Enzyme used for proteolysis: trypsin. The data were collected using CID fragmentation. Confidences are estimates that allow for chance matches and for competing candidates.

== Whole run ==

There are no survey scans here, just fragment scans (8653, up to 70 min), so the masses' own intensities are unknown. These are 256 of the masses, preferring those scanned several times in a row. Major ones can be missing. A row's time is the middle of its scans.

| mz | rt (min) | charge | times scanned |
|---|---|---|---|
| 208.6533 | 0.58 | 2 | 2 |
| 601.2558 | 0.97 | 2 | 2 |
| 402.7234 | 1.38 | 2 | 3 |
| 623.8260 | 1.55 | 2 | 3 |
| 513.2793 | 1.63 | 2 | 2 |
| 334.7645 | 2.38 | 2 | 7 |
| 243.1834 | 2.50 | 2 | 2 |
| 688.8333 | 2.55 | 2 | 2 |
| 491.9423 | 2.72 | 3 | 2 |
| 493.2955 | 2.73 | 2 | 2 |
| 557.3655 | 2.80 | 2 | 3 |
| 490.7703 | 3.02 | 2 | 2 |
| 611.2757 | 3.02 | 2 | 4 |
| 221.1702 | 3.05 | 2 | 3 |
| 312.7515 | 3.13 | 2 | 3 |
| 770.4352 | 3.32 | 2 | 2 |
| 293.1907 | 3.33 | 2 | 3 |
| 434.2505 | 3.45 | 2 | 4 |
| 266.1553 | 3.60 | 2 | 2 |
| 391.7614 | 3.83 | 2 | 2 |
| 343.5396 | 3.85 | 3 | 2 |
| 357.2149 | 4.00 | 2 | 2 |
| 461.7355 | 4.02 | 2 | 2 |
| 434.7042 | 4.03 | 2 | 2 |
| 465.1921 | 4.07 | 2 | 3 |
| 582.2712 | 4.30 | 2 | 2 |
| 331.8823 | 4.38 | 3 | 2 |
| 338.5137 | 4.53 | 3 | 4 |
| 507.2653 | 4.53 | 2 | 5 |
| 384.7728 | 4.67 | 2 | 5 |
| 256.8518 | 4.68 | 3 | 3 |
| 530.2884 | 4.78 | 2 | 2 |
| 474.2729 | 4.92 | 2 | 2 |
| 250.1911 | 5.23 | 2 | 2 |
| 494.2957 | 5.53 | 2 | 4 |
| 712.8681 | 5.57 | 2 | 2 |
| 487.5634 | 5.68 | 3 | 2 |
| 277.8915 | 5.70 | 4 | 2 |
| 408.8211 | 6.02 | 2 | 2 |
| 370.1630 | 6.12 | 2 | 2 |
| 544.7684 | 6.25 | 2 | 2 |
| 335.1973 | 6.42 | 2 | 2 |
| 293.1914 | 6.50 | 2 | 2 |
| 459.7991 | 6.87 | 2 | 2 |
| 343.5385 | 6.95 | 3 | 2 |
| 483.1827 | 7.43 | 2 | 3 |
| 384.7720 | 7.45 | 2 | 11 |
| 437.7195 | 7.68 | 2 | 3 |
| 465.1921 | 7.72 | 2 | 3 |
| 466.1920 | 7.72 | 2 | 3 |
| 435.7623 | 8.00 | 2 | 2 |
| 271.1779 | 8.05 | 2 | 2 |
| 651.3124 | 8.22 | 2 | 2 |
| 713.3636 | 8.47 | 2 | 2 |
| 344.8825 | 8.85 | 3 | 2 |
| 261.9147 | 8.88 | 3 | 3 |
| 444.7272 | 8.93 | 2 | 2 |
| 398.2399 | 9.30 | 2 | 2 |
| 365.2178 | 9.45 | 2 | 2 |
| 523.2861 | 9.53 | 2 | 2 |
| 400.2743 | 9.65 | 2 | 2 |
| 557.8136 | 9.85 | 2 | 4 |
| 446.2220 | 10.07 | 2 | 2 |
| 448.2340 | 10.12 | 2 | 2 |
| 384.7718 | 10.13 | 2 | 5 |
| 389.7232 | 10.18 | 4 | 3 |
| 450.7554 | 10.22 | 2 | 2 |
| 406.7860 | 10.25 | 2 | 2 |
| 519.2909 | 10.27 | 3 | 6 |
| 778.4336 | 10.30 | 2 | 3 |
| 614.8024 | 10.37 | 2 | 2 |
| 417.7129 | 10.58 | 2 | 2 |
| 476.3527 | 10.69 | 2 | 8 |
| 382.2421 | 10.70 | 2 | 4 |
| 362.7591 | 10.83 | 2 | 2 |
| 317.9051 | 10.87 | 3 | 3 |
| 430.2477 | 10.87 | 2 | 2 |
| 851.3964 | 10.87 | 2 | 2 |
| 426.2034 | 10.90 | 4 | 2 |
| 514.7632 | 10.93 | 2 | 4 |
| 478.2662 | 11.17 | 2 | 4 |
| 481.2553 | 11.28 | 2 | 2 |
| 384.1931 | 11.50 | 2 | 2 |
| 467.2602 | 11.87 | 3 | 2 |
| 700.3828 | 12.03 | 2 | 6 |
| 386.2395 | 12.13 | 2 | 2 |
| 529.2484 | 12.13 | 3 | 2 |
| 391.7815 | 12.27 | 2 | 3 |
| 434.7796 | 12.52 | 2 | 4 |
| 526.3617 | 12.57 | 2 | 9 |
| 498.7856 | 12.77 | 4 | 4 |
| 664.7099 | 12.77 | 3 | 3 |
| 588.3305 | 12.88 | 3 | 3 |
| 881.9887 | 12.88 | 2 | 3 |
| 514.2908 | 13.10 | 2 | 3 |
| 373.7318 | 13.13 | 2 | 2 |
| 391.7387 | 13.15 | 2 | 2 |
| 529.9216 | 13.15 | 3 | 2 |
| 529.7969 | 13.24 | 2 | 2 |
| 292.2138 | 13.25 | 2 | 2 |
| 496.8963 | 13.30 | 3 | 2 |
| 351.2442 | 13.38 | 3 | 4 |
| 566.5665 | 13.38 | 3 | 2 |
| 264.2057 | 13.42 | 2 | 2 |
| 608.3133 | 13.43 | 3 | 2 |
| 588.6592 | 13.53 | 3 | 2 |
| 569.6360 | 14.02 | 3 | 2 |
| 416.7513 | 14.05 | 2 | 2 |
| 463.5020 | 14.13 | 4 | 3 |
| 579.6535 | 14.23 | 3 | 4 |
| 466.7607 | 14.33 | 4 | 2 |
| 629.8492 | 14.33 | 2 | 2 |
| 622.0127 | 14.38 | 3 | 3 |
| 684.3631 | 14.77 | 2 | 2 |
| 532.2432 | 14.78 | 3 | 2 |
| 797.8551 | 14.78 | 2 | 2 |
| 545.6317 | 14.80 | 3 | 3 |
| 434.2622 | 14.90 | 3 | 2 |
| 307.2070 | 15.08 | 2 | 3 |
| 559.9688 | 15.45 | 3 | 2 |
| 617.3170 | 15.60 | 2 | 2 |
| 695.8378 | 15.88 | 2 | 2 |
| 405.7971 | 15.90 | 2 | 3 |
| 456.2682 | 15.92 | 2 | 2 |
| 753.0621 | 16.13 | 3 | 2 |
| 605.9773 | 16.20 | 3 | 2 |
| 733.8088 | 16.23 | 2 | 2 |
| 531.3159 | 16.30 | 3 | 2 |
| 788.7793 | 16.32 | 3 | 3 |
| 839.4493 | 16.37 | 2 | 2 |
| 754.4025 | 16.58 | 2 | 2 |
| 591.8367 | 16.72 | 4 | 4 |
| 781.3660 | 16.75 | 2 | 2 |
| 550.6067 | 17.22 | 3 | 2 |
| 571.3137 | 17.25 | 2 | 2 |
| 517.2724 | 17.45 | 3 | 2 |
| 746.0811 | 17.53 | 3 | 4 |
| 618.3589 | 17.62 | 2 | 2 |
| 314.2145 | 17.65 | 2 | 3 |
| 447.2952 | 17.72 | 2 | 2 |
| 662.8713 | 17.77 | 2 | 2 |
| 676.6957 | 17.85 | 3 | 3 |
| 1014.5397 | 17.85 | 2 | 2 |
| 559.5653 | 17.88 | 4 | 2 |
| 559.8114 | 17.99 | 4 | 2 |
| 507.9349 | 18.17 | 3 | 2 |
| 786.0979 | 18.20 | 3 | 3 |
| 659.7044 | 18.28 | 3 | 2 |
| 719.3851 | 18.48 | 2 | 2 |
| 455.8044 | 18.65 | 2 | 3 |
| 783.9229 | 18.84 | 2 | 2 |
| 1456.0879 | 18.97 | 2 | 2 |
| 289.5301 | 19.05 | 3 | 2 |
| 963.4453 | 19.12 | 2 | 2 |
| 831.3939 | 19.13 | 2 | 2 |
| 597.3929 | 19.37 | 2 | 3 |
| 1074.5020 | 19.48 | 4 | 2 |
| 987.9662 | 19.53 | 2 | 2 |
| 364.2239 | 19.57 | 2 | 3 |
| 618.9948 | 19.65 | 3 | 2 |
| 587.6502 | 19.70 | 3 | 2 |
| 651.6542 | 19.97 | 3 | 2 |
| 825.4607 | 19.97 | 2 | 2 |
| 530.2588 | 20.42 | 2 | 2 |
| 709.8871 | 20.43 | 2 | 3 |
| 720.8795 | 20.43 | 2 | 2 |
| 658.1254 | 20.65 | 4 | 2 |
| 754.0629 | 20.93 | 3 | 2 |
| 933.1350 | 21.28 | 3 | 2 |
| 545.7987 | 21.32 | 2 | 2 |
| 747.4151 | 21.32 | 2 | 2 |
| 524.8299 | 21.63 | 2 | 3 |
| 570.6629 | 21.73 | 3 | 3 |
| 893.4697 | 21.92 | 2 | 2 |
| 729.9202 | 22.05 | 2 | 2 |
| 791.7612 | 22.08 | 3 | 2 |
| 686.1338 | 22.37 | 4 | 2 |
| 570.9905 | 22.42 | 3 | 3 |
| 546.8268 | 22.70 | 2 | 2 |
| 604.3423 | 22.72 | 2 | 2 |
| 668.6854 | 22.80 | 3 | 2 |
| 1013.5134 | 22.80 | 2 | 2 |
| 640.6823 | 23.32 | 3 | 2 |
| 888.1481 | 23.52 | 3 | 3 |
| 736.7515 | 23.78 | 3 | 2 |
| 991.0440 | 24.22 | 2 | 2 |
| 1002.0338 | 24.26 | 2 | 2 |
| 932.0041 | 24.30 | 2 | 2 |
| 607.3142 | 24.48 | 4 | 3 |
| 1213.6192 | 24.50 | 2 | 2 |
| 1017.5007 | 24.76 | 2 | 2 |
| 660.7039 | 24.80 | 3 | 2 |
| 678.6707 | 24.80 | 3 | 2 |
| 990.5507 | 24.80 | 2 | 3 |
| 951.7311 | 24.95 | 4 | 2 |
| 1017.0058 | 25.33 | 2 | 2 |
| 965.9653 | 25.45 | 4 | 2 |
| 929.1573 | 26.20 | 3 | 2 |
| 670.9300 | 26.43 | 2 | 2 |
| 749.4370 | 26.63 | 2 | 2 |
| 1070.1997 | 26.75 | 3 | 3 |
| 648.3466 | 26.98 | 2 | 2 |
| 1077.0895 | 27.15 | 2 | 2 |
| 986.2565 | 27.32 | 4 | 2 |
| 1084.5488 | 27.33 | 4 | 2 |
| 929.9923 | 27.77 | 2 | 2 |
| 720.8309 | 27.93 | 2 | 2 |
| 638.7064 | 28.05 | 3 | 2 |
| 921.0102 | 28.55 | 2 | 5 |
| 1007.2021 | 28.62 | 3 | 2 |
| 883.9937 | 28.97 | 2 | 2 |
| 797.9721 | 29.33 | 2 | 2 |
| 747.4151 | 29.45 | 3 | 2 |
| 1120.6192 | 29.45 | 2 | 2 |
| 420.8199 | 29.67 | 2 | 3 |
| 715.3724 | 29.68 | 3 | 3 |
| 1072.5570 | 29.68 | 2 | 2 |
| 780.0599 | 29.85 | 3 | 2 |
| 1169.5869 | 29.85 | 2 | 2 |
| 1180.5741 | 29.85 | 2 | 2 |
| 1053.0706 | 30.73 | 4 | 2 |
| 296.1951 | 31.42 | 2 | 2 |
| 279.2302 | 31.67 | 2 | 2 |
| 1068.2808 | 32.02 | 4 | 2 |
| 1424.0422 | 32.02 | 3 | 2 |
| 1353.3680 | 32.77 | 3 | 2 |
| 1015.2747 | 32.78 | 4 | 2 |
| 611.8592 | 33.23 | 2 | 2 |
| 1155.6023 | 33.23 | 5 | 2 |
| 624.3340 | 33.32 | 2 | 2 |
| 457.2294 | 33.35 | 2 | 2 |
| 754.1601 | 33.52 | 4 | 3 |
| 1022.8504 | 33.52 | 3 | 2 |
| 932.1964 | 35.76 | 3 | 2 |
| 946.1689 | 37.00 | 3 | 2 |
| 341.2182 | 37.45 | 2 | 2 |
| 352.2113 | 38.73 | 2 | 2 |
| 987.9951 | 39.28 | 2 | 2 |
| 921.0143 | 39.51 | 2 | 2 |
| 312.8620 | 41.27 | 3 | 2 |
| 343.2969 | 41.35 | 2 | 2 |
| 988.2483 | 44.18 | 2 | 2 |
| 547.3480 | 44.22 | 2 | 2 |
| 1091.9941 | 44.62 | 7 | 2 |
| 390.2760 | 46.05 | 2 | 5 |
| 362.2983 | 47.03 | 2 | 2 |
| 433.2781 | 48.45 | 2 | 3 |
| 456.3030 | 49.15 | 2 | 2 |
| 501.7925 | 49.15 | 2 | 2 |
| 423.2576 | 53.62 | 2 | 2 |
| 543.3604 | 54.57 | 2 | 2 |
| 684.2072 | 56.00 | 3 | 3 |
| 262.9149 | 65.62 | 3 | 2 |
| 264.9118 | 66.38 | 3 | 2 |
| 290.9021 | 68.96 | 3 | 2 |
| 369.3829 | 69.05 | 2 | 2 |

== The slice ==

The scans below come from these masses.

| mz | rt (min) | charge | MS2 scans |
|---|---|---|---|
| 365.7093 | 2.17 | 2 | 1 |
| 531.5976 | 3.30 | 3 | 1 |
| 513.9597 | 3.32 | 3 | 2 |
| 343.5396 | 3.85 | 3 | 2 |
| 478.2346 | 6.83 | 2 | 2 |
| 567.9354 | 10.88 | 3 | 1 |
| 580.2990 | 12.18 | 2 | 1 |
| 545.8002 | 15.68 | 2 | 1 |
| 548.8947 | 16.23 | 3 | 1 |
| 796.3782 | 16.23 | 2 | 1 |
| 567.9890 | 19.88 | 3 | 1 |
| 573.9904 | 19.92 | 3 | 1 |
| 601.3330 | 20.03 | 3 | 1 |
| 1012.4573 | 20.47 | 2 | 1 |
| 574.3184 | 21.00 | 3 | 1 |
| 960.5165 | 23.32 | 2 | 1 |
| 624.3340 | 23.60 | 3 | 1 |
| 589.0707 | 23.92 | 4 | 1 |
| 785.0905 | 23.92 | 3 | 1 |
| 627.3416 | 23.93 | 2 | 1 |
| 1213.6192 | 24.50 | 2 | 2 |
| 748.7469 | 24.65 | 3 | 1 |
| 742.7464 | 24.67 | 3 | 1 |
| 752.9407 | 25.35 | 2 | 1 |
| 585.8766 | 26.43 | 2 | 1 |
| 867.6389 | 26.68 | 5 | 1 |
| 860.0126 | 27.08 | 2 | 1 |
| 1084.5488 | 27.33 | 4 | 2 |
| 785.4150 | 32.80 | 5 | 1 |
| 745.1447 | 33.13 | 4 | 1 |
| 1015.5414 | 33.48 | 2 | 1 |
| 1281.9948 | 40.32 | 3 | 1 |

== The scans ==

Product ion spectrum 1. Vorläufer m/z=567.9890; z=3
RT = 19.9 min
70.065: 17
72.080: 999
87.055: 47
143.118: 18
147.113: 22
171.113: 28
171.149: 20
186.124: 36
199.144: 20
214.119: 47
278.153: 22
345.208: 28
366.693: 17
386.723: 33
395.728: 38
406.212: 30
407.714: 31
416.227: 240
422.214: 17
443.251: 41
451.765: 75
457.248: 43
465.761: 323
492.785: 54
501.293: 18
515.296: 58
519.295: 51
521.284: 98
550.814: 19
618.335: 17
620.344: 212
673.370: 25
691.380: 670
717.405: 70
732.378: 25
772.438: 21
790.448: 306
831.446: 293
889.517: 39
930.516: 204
Rank 1: VNAHVPVNVVAT[Dehydrated]IQMK
Probability: 60%
Alternatives: other, probability 40%
Explained peaks: V immonium = 72.080, b9^2 = 465.761, b8 = 831.446, b8^2 = 416.227, b9 = 930.516, b5 = 521.284, b7 = 717.405, b10^2 = 515.296, y4 = 519.295, b2 = 214.119, N immonium = 87.055, b9-NH3^2 = 457.248, a2 = 186.124, y7^2 = 386.723, b8-NH3^2 = 407.714, y3 = 406.212, internal VA = 171.113, y6 = 673.370, y1 = 147.113, y2 = 278.153, y7 = 772.438, internal VV-CO = 171.149, internal VV = 199.144, b11^2 = 550.814, internal VA-CO = 143.118, P immonium = 70.065, b6 = 618.335, b4 = 422.214

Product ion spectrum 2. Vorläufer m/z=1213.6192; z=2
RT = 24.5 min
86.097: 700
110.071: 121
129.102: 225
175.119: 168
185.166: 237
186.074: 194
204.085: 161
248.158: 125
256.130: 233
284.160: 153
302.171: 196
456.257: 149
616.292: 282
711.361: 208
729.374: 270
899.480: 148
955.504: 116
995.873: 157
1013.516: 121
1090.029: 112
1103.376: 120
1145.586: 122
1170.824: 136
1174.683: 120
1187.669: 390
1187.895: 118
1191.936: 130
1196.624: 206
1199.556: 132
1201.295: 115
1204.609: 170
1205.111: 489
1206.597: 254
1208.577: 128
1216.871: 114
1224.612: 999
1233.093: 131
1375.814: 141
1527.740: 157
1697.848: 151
Rank 1: HMTFVIGINTNMIQAGLEAHTK
Probability: 90%
Alternatives: n/a
Explained peaks: L/I immonium = 86.097, prec-NH3^2 = 1205.111, b5 = 616.292, b6 = 729.374, y1-H2O = 129.102, b6-H2O = 711.361, prec-H2O^2 = 1204.609, y14 = 1527.740, y16 = 1697.848, y4 = 456.257, b8 = 899.480, y2 = 248.158, H immonium = 110.071, b9 = 1013.516, y18^2 = 955.504, b20^2 = 1090.029

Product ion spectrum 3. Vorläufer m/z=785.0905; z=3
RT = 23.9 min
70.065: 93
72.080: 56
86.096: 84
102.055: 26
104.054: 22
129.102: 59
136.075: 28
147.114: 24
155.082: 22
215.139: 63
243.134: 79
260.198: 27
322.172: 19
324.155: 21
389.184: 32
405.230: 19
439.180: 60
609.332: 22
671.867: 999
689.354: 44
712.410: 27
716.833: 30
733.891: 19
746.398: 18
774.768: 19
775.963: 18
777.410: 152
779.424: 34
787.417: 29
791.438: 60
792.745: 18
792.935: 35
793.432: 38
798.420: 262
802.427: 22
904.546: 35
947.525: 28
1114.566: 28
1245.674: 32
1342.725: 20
Rank 1: PGYAAGASELPLKVHETAVMALK
Probability: 80%
Alternatives: other, probability 20%
Explained peaks: P immonium = 70.065, L/I immonium = 86.096, y1-H2O = 129.102, V immonium = 72.080, prec-NH3^3 = 779.424, b4 = 389.184, Y immonium = 136.075, y18^2 = 947.525, y2 = 260.198, E immonium = 102.055, y1 = 147.114, b2 = 155.082, M immonium = 104.054, b15^2 = 746.398

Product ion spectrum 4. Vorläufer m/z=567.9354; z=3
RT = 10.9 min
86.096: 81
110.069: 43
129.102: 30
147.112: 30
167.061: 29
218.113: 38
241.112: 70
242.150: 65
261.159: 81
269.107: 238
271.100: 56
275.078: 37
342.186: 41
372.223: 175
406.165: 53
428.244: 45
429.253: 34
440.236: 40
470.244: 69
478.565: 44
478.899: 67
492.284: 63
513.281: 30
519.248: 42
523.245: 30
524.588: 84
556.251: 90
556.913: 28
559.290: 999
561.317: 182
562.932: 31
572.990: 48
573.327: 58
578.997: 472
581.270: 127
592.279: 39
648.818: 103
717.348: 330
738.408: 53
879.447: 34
Rank 1: MHHIGC[Carbamidomethyl]QLC[Carbamidomethyl]FSRR
Probability: 90%
Alternatives: n/a
Explained peaks: y11^2 = 717.348, b2 = 269.107, y10^2 = 648.818, L/I immonium = 86.096, a2 = 241.112, y11^3 iso1 = 478.899, b3 = 406.165, y11^3 = 478.565, H immonium = 110.069, b4 = 519.248, y9^2 = 592.279

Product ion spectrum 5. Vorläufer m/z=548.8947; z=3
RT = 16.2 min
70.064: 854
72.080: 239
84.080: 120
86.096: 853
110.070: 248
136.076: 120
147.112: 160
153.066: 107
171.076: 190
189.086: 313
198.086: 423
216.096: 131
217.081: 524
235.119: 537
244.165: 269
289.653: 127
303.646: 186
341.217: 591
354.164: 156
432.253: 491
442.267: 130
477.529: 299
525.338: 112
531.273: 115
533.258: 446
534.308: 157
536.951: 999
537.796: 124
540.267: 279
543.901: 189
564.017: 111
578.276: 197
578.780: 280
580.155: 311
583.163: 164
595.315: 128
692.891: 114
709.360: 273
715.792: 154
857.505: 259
Rank 1: GSAPDVPMQNYGSLR with an iron(III) ion in place of three protons (+52.911 Da) (unlocalised)
Probability: 40%
Alternatives: other, probability 60%
Explained peaks: P immonium = 70.064, L/I immonium = 86.096, y4 = 432.253, y9^2 = 533.258, b3-H2O = 198.086, b6 = 580.155, y6 = 709.360, V immonium = 72.080, b3 = 216.096, y5 = 595.315, y5-NH3^2 = 289.653, Y immonium = 136.076

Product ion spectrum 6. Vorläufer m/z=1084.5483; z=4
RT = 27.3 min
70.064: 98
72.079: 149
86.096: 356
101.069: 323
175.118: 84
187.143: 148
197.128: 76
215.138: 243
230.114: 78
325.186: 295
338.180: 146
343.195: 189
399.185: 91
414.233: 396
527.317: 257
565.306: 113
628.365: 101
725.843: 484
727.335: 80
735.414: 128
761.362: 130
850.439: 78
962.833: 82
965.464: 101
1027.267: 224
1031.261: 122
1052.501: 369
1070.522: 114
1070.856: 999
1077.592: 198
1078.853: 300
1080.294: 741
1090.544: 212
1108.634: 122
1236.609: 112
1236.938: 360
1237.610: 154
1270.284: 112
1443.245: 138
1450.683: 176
Rank 1: LTQALTGQLSIPIKFEYSN[Deamidated]GHVGNLMAPDSVSDDGLNIYR
Probability: 55%
Alternatives: LTQALTGQLSIPIKFEYSNGHVGN[Deamidated]LMAPDSVSDDGLNIYR, probability 10%; other, probability 35%
Explained peaks (best match): prec-NH3^4 = 1080.294, y13^2 = 725.843, b4 = 414.233, y9 = 1052.501, y34^3 iso1 = 1236.938, L/I immonium = 86.096, Q immonium = 101.069, b3-H2O = 325.186, b5 = 527.317, b2 = 215.138, b3 = 343.195, y13 = 1450.683, V immonium = 72.079, a2 = 187.143, y2 = 338.180, b27^2 = 1443.245, y14^2 = 761.362, y6 = 735.414, b11-H2O = 1108.634, y29^3 = 1070.522, y4 = 565.306, y35^3 = 1270.284, y34^3 = 1236.609, y8 = 965.464, b6 = 628.365, P immonium = 70.064, internal PDSV = 399.185, y1 = 175.118, y7 = 850.439, internal TQ = 230.114, b2-H2O = 197.128

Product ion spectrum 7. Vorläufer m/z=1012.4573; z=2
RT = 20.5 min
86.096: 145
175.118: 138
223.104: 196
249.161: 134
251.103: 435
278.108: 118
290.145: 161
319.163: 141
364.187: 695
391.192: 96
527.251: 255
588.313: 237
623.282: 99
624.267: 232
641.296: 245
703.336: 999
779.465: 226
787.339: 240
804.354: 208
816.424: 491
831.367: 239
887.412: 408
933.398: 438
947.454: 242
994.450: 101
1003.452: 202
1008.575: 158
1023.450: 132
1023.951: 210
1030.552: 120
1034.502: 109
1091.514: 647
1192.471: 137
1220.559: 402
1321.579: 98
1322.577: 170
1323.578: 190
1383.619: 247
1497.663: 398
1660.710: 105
Rank 1: SYLYNYEGSMLN[Deamidated]GLQDR
Probability: 98%
Alternatives: n/a
Explained peaks: y6 = 703.336, b3 = 364.187, y10 = 1091.514, y7 = 816.424, b7 = 933.398, b2 = 251.103, y15^2 = 887.412, y11 = 1220.559, y13 = 1497.663, b4 = 527.251, y12 = 1383.619, b5 = 641.296, y8 = 947.454, b6-NH3 = 787.339, y5 = 588.313, b5-NH3 = 624.267, b6 = 804.354, prec-H2O^2 = 1003.452, a2 = 223.104, y2 = 290.145, L/I immonium = 86.096, y1 = 175.118, y9 = 1034.502, y14 = 1660.710, b5-H2O = 623.282, b11 = 1321.579

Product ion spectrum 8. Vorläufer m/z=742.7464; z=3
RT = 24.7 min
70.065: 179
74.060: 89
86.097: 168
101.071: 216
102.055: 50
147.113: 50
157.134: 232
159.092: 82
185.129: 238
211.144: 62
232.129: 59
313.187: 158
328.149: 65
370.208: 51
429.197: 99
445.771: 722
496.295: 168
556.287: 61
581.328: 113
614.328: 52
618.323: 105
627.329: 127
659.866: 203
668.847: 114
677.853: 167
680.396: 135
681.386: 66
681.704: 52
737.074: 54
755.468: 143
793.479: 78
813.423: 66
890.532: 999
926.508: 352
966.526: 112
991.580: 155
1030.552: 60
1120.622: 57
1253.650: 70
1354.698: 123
Rank 1: ALQGWKELPT[Dehydrated]ETPLVSAYLK
Probability: 85%
Alternatives: other, probability 15%
Explained peaks: y8 = 890.532, y8^2 = 445.771, b8 = 926.508, b2 = 185.129, a2 = 157.134, Q immonium = 101.071, P immonium = 70.065, L/I immonium = 86.097, y9^2 = 496.295, b3 = 313.187, y9 = 991.580, y6 = 680.396, b12^2 = 668.847, y5 = 581.328, b11^2 = 618.323, y1^2 = 74.060, W immonium = 159.092, y7 = 793.479, b7 = 813.423, internal ETP = 328.149, internal LP = 211.144, b5 = 556.287, y10 = 1120.622, b4 = 370.208, y1 = 147.113, E immonium = 102.055

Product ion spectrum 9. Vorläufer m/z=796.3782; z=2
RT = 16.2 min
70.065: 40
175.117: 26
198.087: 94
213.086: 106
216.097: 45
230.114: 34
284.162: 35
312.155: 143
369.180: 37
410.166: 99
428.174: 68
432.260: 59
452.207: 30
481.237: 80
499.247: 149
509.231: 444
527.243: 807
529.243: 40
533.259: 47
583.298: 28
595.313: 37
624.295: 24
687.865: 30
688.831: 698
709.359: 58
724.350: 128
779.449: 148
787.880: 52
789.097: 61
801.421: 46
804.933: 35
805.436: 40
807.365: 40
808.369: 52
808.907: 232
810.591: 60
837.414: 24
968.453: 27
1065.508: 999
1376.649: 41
Rank 1: GSAPDVPMQNYGSLR
Probability: 99%
Alternatives: n/a
Explained peaks: y9 = 1065.508, b6 = 527.243, y12^2 = 688.831, b6-H2O = 509.231, a6 = 499.247, internal PDV = 312.155, y13^2 = 724.350, internal PD = 213.086, b5-H2O = 410.166, b3-H2O = 198.087, b5 = 428.174, y4 = 432.260, y6 = 709.359, y9^2 = 533.259, b3 = 216.097, y12 = 1376.649, P immonium = 70.065, y5 = 595.313, y8 = 968.453, y1 = 175.117, y7 = 837.414, b7 = 624.295

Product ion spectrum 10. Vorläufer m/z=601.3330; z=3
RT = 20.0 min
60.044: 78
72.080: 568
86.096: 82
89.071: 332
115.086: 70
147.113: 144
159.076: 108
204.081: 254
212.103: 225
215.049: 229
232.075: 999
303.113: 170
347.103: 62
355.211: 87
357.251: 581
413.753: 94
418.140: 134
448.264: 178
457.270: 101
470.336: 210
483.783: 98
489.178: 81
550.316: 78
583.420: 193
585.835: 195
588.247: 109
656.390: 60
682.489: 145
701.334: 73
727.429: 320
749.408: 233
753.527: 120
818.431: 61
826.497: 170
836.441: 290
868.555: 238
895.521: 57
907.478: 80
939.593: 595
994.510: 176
Rank 1: RWLLSAVS[Dehydrated]ASGTTETLK
Probability: 40%
Alternatives: other, probability 60%
Explained peaks: V immonium = 72.080, b6 = 727.429, y8 = 836.441, y7 = 749.408, b8^2 = 448.264, b7 = 826.497, y1 = 147.113, b9^2 = 483.783, b7^2 = 413.753, b6-H2O^2 = 355.211, L/I immonium = 86.096, y9 = 907.478, S immonium = 60.044, y8-H2O = 818.431, b5 = 656.390, b8 = 895.521

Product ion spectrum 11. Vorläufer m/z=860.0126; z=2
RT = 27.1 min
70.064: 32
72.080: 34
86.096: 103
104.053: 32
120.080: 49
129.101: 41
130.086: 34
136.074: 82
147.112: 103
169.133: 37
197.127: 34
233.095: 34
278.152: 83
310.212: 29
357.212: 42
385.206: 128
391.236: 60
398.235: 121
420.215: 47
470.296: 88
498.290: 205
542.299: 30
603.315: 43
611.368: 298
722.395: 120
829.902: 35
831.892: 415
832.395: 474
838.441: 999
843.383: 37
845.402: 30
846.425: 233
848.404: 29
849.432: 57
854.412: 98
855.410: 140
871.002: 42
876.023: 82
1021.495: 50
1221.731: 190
Rank 1: no peptide assigned

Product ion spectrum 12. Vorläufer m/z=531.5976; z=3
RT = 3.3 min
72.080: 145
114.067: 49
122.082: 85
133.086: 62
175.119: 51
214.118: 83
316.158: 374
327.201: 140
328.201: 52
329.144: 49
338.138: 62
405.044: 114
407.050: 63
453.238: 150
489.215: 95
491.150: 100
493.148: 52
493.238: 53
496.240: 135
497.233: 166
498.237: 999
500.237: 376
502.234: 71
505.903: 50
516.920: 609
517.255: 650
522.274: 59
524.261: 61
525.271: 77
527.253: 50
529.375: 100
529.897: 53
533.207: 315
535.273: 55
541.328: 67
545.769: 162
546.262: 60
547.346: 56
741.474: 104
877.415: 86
Rank 1: not identified

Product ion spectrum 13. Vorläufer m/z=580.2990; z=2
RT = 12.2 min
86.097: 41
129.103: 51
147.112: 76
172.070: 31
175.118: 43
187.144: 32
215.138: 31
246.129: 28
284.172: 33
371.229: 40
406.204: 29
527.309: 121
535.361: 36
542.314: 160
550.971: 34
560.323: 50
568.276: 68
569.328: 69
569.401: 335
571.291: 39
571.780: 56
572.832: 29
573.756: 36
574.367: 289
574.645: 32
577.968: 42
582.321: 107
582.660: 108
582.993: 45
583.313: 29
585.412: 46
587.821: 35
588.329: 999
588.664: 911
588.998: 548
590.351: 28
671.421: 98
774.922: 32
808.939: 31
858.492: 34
Rank 1: GNMGEPASLKR
Probability: 45%
Alternatives: other, probability 55%
Explained peaks: y5 = 574.367, y6 = 671.421, prec-NH3^2 = 571.780, y1 = 175.118, L/I immonium = 86.097, prec-H2O^2 = 571.291, b2 = 172.070

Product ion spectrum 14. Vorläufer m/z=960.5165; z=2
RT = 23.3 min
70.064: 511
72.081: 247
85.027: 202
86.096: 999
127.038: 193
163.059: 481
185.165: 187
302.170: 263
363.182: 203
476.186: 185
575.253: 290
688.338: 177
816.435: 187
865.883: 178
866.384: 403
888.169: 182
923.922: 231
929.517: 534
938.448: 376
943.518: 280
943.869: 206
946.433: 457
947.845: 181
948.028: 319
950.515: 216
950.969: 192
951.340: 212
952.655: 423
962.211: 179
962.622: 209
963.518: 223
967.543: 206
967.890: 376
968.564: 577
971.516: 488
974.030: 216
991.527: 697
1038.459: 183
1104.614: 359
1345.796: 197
Rank 1: TC[Carbamidomethyl]DVVLKLPELTVYNR
Probability: 90%
Alternatives: n/a
Explained peaks: L/I immonium = 86.096, y8 = 991.527, b8 = 929.517, P immonium = 70.064, y9 = 1104.614, b5 = 575.253, V immonium = 72.081, y11 = 1345.796, b7 = 816.435, b4 = 476.186, b6 = 688.338

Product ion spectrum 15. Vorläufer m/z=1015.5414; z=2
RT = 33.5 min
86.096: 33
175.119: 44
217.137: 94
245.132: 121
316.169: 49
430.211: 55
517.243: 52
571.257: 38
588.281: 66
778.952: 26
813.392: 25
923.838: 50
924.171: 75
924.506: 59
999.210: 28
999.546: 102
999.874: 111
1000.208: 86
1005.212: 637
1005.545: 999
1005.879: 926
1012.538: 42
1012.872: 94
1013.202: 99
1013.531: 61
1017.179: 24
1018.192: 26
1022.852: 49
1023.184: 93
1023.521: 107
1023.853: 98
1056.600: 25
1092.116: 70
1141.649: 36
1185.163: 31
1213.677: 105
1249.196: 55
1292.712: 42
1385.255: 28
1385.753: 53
Rank 1: LMANSAGSVADLVEVGIRVE
Probability: 80%
Alternatives: other, probability 20%
Explained peaks: b2 = 245.132, a2 = 217.137, b6 = 588.281, b4 = 430.211, y13 = 1385.753, b5 = 517.243, b3 = 316.169, b6-NH3 = 571.257, L/I immonium = 86.096, b9-H2O = 813.392

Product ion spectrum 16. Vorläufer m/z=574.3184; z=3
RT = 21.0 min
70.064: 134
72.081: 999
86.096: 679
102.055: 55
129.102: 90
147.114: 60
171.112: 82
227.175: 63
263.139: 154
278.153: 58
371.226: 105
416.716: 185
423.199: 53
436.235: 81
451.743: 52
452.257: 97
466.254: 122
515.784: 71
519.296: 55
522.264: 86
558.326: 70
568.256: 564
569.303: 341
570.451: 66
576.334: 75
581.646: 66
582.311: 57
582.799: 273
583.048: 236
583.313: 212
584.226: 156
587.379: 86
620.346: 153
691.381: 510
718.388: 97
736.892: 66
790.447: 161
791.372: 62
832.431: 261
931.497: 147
Rank 1: VN[Deamidated]AHVPVNVVATIQMK
Probability: 95%
Alternatives: n/a
Explained peaks: V immonium = 72.081, L/I immonium = 86.096, y6 = 691.381, b8 = 832.431, b8^2 = 416.716, y7 = 790.447, y5 = 620.346, b9 = 931.497, P immonium = 70.064, b9^2 = 466.254, internal VVAT = 371.226, b7 = 718.388, y1-H2O = 129.102, b5 = 522.264, internal VA = 171.112, b10^2 = 515.784, y1 = 147.114, y2 = 278.153, y4 = 519.296, b4 = 423.199

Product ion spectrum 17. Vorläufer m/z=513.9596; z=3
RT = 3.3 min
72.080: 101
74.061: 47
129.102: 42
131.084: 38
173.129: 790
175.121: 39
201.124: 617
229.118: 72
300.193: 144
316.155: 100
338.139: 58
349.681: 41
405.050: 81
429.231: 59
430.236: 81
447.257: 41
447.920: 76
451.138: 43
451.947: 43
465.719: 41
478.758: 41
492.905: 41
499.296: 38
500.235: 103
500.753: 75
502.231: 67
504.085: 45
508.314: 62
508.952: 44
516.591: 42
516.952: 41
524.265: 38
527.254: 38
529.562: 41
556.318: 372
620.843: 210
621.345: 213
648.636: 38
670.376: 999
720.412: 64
Rank 1: TVVEPADRNAAIKR
Probability: 90%
Alternatives: n/a
Explained peaks: y12^2 = 670.376, a2 = 173.129, b2 = 201.124, y10^2 = 556.318, y11^2 iso1 = 621.345, y11^2 = 620.843, b3 = 300.193, V immonium = 72.080, internal VE = 229.118, b4 = 429.231, a1 = 74.061, y12^3 = 447.257, y1 = 175.121

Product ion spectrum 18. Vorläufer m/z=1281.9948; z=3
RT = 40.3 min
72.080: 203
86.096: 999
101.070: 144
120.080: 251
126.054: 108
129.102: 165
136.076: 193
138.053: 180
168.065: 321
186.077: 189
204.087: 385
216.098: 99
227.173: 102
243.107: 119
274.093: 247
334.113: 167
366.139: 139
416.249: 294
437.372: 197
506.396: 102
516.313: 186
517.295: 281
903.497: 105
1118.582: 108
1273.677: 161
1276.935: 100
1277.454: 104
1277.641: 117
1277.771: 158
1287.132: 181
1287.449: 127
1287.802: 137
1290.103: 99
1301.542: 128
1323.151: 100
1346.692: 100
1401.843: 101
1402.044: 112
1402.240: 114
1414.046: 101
Rank 1: unidentified

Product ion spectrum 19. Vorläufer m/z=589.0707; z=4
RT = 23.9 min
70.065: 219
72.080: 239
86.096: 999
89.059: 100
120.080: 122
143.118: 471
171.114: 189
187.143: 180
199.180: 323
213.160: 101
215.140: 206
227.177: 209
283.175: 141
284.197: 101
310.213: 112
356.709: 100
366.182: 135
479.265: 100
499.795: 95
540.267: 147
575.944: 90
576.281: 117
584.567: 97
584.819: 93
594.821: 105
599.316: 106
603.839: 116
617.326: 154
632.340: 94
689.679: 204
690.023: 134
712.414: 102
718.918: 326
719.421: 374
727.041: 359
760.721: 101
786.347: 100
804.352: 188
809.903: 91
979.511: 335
Rank 1: PGYAAGASELPLKVHETAVMALK
Probability: 25%
Alternatives: other, probability 75%
Explained peaks: L/I immonium = 86.096, y13^2 iso1 = 719.421, y13^2 = 718.918, V immonium = 72.080, P immonium = 70.065, b9 = 804.352, b9-H2O = 786.347, prec-H2O^4 = 584.567, prec-NH3^4 = 584.819

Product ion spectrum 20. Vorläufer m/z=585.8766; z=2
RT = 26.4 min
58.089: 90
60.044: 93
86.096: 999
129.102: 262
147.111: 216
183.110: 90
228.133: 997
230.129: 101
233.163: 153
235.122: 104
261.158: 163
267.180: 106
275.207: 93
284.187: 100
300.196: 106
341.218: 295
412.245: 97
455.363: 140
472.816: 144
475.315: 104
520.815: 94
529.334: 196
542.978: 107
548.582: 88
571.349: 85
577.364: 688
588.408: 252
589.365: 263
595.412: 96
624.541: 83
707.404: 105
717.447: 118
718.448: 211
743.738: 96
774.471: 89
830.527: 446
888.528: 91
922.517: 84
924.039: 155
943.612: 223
Rank 1: LNILELSLKK
Probability: 99%
Alternatives: n/a
Explained peaks: L/I immonium = 86.096, b2 = 228.133, prec-NH3^2 = 577.364, y7 = 830.527, b3 = 341.218, y1-H2O = 129.102, y5 = 588.408, y8 = 943.612, y1 = 147.111, y9^2 = 529.334, y6 = 717.447, y4 = 475.315, y9-NH3^2 = 520.815, y2 = 275.207, S immonium = 60.044

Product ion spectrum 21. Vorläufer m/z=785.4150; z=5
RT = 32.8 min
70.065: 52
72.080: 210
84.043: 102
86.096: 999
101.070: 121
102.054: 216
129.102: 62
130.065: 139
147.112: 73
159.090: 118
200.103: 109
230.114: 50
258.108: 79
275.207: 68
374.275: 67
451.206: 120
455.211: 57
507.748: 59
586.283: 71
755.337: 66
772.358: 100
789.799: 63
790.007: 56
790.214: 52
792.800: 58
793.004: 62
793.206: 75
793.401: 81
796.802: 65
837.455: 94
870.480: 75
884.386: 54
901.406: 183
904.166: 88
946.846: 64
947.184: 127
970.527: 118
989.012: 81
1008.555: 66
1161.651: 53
Rank 1: QELTNWEIAQTVLVALHSSSPTQEVMEEATLIVKK
Probability: 90%
Alternatives: n/a
Explained peaks: L/I immonium = 86.096, E immonium = 102.054, V immonium = 72.080, b7 = 901.406, y26^3 iso1 = 947.184, a1 = 101.070, W immonium = 159.090, y27^3 = 970.527, internal AQ = 200.103, E-H2O immonium = 84.043, b6 = 772.358, y23^3 = 837.455, y25^3 = 904.166, y18^2 = 989.012, b2 = 258.108, y24^3 = 870.480, y1 = 147.112, b5 = 586.283, y2 = 275.207, y3 = 374.275, b6-NH3 = 755.337, y26^3 = 946.846, y1-H2O = 129.102, b4-NH3 = 455.211, y10 = 1161.651, P immonium = 70.065, a2 = 230.114

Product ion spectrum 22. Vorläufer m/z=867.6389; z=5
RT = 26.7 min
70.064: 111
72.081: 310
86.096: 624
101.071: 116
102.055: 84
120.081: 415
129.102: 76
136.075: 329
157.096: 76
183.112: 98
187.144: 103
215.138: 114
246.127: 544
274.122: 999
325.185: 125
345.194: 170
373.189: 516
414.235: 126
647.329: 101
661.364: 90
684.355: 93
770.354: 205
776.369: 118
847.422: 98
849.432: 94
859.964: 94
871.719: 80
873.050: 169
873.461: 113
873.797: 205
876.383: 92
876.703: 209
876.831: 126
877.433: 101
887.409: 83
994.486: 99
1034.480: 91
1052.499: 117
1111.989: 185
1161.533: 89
Rank 1: LTQALTGQLSIPIKFEYSNGHVGNLMAPDSVSDDGLNIYR
Probability: 60%
Alternatives: other, probability 40%
Explained peaks: L/I immonium = 86.096, F immonium = 120.081, Y immonium = 136.075, V immonium = 72.081, b4 = 414.235, b3-H2O = 325.185, y9 = 1052.499, Q immonium = 101.071, b2 = 215.138, P immonium = 70.064, a2 = 187.144, y9-H2O = 1034.480, y5-NH3 = 661.364, E immonium = 102.055

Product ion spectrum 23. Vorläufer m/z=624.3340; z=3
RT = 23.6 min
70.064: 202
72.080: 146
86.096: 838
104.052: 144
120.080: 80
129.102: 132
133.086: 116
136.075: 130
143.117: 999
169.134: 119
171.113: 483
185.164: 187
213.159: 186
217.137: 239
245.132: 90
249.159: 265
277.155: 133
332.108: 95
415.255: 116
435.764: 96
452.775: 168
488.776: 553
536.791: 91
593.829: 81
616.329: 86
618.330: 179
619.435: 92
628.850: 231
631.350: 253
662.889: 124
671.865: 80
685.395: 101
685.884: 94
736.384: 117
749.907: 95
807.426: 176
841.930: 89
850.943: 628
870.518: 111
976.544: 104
Rank 1: GLSDELALVDLDEGRLR
Probability: 90%
Alternatives: n/a
Explained peaks: a2 = 143.117, L/I immonium = 86.096, y15^2 = 850.943, b2 = 171.113, y11^2 = 628.850, internal LV-CO = 185.164, internal LV = 213.159, prec-H2O^3 = 618.330, y14^2 = 807.426, V immonium = 72.080, y12^2 = 685.395, internal SDE = 332.108, y13^2 = 749.907, y9^2 = 536.791, y15-H2O^2 = 841.930

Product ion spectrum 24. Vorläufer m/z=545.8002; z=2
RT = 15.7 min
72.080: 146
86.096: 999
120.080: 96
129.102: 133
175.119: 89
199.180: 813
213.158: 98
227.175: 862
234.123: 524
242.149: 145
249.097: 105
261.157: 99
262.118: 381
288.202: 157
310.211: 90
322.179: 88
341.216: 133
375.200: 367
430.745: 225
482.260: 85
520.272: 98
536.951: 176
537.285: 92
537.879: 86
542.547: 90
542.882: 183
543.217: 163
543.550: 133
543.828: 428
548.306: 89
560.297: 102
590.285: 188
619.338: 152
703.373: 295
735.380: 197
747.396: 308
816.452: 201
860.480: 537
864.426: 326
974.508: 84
Rank 1: LLESTMQIR
Probability: 95%
Alternatives: n/a
Explained peaks: L/I immonium = 86.096, b2 = 227.175, a2 = 199.180, y7 = 864.426, y6 = 735.380, y2 = 288.202, prec-NH3^2 = 537.285, y1 = 175.119

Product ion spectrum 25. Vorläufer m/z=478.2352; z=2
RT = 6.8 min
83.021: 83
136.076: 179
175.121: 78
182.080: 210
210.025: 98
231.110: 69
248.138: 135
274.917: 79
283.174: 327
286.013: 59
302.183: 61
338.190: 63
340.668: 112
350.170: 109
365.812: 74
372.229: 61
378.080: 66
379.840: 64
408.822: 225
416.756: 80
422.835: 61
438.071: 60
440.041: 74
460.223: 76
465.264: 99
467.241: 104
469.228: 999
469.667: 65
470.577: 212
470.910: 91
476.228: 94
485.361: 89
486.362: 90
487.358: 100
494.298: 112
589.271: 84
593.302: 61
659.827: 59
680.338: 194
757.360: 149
Rank 1: QFSSRPAY
Probability: 95%
Alternatives: n/a
Explained peaks: prec-H2O^2 = 469.228, y1 = 182.080, y6 = 680.338, Y immonium = 136.076, b7-NH3 = 757.360, a2 = 248.138, y6^2 = 340.668, y3 = 350.170, b5-NH3 = 589.271, y5 = 593.302

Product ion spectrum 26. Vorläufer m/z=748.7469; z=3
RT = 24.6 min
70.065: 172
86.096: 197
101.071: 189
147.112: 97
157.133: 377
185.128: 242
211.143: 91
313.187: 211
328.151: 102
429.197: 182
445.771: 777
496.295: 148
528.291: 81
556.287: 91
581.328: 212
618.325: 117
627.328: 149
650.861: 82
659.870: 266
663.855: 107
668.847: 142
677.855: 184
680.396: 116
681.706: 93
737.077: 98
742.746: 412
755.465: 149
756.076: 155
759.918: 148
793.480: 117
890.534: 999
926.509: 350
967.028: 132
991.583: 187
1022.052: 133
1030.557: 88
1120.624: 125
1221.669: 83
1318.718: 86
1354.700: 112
Compared with scan 8, this peptide measures about 18.00 Da heavier. Shared peaks include scan 8's y5, y6, y7, y8, y8^2, y9, y9^2 and y10. Shifted by that mass, divided by the ion's charge: that scan's b11^2 to 627.328, b12^2 to 677.855.
Rank 1: ALQGWKELPTETPLVSAYLK
Probability: 99%
Alternatives: n/a
Explained peaks: y8 = 890.534, y8^2 = 445.771, prec-H2O^3 = 742.746, a2 = 157.133, b8 = 926.509, y12^2 = 659.870, b2 = 185.128, y5 = 581.328, b3 = 313.187, L/I immonium = 86.096, Q immonium = 101.071, y9 = 991.583, b12^2 = 677.855, internal PTET = 429.197, P immonium = 70.065, b11^2 = 627.328, y9^2 = 496.295, b12-H2O^2 = 668.847, y18-NH3^2 = 1022.052, y10 = 1120.624, b11-H2O^2 = 618.325, y7 = 793.480, y6 = 680.396, b12 = 1354.700, internal PTE = 328.151, y1 = 147.112, internal LP = 211.143, b5 = 556.287, y18^2 = 1030.557, y12 = 1318.718, y11 = 1221.669, y12-H2O^2 = 650.861, a5 = 528.291

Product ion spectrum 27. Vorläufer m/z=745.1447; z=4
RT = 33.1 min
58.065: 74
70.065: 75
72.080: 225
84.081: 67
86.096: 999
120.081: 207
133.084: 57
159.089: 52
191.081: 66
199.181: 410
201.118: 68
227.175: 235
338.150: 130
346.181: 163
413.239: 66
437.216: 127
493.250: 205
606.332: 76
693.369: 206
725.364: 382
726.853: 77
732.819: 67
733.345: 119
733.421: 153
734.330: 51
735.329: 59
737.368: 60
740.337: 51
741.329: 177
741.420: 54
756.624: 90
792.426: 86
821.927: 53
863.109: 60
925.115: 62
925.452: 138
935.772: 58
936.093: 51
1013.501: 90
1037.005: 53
Rank 1: LLADPTGAFGKETDLLLDDSLVSLFGNR
Probability: 90%
Alternatives: n/a
Explained peaks: L/I immonium = 86.096, a2 = 199.181, b2 = 227.175, V immonium = 72.080, F immonium = 120.081, y6 = 693.369, y4 = 493.250, y3 = 346.181, y7 = 792.426, y5 = 606.332, P immonium = 70.065, K-NH3 immonium = 84.081, b4 = 413.239, b20^2 = 1037.005, b16^2 = 821.927

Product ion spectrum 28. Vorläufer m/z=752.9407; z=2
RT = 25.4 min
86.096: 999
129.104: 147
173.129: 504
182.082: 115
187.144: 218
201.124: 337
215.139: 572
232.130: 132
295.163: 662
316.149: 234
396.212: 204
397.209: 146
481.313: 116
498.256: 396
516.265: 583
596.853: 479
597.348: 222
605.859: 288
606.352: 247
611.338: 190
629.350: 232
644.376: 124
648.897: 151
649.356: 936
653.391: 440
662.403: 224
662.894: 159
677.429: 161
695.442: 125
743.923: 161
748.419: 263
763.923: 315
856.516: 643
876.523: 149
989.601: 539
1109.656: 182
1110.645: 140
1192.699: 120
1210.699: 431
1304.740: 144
Rank 1: SIDTVIKVPGVTLY
Probability: 99%
Alternatives: n/a
Explained peaks: L/I immonium = 86.096, y6 = 649.356, y2 = 295.163, b8 = 856.516, b5 = 516.265, internal TL = 215.139, y9 = 989.601, a2 = 173.129, b12-H2O^2 = 596.853, b13-H2O^2 = 653.391, b12 = 1210.699, b5-H2O = 498.256, b2 = 201.124, b12^2 = 605.859, y7 = 748.419, b3 = 316.149, b6 = 629.350, b13^2 = 662.403, b12-NH3^2 = 597.348, internal TL-CO = 187.144, y3 = 396.212, b6-H2O = 611.338, b11 = 1109.656, prec-H2O^2 = 743.923, y8 = 876.523, y12 = 1304.740, y12-NH3^2 = 644.376, b12-H2O = 1192.699, y1 = 182.082

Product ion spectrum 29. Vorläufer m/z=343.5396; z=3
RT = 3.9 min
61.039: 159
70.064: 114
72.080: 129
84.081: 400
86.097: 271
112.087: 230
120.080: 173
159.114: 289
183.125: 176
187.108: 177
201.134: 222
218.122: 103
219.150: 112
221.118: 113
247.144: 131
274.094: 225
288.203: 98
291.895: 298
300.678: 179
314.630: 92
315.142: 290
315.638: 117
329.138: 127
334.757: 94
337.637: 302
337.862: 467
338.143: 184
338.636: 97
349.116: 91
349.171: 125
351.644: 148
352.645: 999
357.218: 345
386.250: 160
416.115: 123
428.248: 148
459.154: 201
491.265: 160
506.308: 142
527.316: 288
Rank 1: KSVHAAFIR
Probability: 85%
Alternatives: other, probability 15%
Explained peaks: prec-NH3^3 = 337.862, K-NH3 immonium = 84.081, L/I immonium = 86.097, R-NH3 immonium = 112.087, F immonium = 120.080, y4 = 506.308, V immonium = 72.080, b4-NH3^2 = 218.122, y2 = 288.203

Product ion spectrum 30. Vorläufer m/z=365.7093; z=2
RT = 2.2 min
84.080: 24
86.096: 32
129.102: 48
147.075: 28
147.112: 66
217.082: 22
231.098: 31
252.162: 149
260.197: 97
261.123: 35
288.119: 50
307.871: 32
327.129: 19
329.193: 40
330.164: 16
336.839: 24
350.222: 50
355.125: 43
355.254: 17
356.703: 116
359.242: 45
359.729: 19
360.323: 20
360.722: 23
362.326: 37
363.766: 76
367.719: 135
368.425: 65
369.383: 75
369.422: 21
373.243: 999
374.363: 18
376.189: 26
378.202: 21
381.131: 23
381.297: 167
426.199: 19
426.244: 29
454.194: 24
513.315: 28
Rank 1: QGDAVLK
Probability: 25%
Alternatives: other, probability 75%
Explained peaks: prec-H2O^2 = 356.703, y2 = 260.197, y1 = 147.112, y1-H2O = 129.102, b4-NH3 = 355.125, L/I immonium = 86.096, b5-NH3 = 454.194, K-NH3 immonium = 84.080

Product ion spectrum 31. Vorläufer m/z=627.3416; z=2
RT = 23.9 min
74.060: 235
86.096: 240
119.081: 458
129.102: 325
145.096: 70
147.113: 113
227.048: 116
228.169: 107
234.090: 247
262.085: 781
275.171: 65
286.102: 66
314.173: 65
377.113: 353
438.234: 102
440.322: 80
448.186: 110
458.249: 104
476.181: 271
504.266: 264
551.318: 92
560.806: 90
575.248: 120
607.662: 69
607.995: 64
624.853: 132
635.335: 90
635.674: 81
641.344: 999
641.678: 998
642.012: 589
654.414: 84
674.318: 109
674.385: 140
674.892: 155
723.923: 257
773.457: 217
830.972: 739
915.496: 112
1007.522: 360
Rank 1: LNMFQMTIKK
Probability: 25%
Alternatives: other, probability 75%
Explained peaks: y1-H2O = 129.102, L/I immonium = 86.096, T immonium = 74.060, y1 = 147.113

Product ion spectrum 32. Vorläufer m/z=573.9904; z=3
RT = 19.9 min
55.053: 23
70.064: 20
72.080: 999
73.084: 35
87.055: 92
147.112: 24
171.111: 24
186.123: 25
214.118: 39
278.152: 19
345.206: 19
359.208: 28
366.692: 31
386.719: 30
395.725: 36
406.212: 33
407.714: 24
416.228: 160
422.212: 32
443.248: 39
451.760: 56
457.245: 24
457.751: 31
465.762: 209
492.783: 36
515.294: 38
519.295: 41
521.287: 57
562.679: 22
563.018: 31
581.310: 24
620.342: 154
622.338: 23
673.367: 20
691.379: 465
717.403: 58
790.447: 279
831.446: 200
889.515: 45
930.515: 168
Relative to scan 16, the neutral mass is about 0.98 Da lighter. The peaks in common include that scan's y1, y2, y4, y5, y6 and y7. Shifted by that mass, divided by the ion's charge: scan 16's b4 to 422.212, b5 to 521.287, b7 to 717.403, b8 to 831.446, b8^2 to 416.228.
Rank 1: VNAHVPVNVVATIQMK
Probability: 99%
Alternatives: n/a
Explained peaks: V immonium = 72.080, y6 = 691.379, y7 = 790.447, b9^2 = 465.762, b8 = 831.446, b9 = 930.515, b8^2 = 416.228, y5 = 620.342, N immonium = 87.055, b7 = 717.403, b5 = 521.287, y8 = 889.515, y4 = 519.295, b2 = 214.118, b10^2 = 515.294, y7^2 = 395.725, V immonium iso1 = 73.084, y3 = 406.212, b4 = 422.212, y7-H2O^2 = 386.719, b7^2 = 359.208, a2 = 186.123, internal VA = 171.111, y1 = 147.112, b8-NH3^2 = 407.714, b9-NH3^2 = 457.245, P immonium = 70.064, y6-H2O = 673.367, y2 = 278.152

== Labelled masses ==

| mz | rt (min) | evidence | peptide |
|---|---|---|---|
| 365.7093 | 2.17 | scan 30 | QGDAVLK (only a guess) |
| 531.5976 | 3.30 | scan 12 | unknown |
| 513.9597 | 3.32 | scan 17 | TVVEPADRNAAIKR |
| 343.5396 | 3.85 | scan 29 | KSVHAAFIR |
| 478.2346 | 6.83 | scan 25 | QFSSRPAY |
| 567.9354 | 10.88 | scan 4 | MHHIGC[Carbamidomethyl]QLC[Carbamidomethyl]FSRR |
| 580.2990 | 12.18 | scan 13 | GNMGEPASLKR (only a guess) |
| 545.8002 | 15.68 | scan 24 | LLESTMQIR |
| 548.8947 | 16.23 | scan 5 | GSAPDVPMQNYGSLR plus an iron(III) ion in place of three protons (+52.911 Da), site not determined (only a guess) |
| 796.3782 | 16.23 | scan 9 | GSAPDVPMQNYGSLR |
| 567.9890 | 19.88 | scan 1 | VNAHVPVNVVAT[Dehydrated]IQMK (uncertain) |
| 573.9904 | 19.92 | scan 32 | VNAHVPVNVVATIQMK |
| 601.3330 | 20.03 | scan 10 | RWLLSAVS[Dehydrated]ASGTTETLK (only a guess) |
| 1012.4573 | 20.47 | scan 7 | SYLYNYEGSMLN[Deamidated]GLQDR |
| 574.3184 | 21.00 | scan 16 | VN[Deamidated]AHVPVNVVATIQMK |
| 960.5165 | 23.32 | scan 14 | TC[Carbamidomethyl]DVVLKLPELTVYNR |
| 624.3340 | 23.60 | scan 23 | GLSDELALVDLDEGRLR |
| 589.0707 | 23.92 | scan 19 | PGYAAGASELPLKVHETAVMALK (only a guess) |
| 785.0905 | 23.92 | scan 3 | PGYAAGASELPLKVHETAVMALK (uncertain) |
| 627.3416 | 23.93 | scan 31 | LNMFQMTIKK (only a guess) |
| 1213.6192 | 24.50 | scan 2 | HMTFVIGINTNMIQAGLEAHTK |
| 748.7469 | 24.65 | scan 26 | ALQGWKELPTETPLVSAYLK |
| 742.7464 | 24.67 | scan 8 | ALQGWKELPT[Dehydrated]ETPLVSAYLK |
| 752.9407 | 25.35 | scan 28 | SIDTVIKVPGVTLY |
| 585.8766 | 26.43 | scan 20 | LNILELSLKK |
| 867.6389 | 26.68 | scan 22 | LTQALTGQLSIPIKFEYSNGHVGNLMAPDSVSDDGLNIYR (uncertain) |
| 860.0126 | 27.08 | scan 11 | unknown |
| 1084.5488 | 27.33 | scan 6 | LTQALTGQLSIPIKFEYSN[Deamidated]GHVGNLMAPDSVSDDGLNIYR (uncertain) |
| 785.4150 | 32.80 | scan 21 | QELTNWEIAQTVLVALHSSSPTQEVMEEATLIVKK |
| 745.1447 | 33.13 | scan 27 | LLADPTGAFGKETDLLLDDSLVSLFGNR |
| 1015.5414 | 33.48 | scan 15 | LMANSAGSVADLVEVGIRVE (uncertain) |
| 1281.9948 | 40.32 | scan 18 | unknown |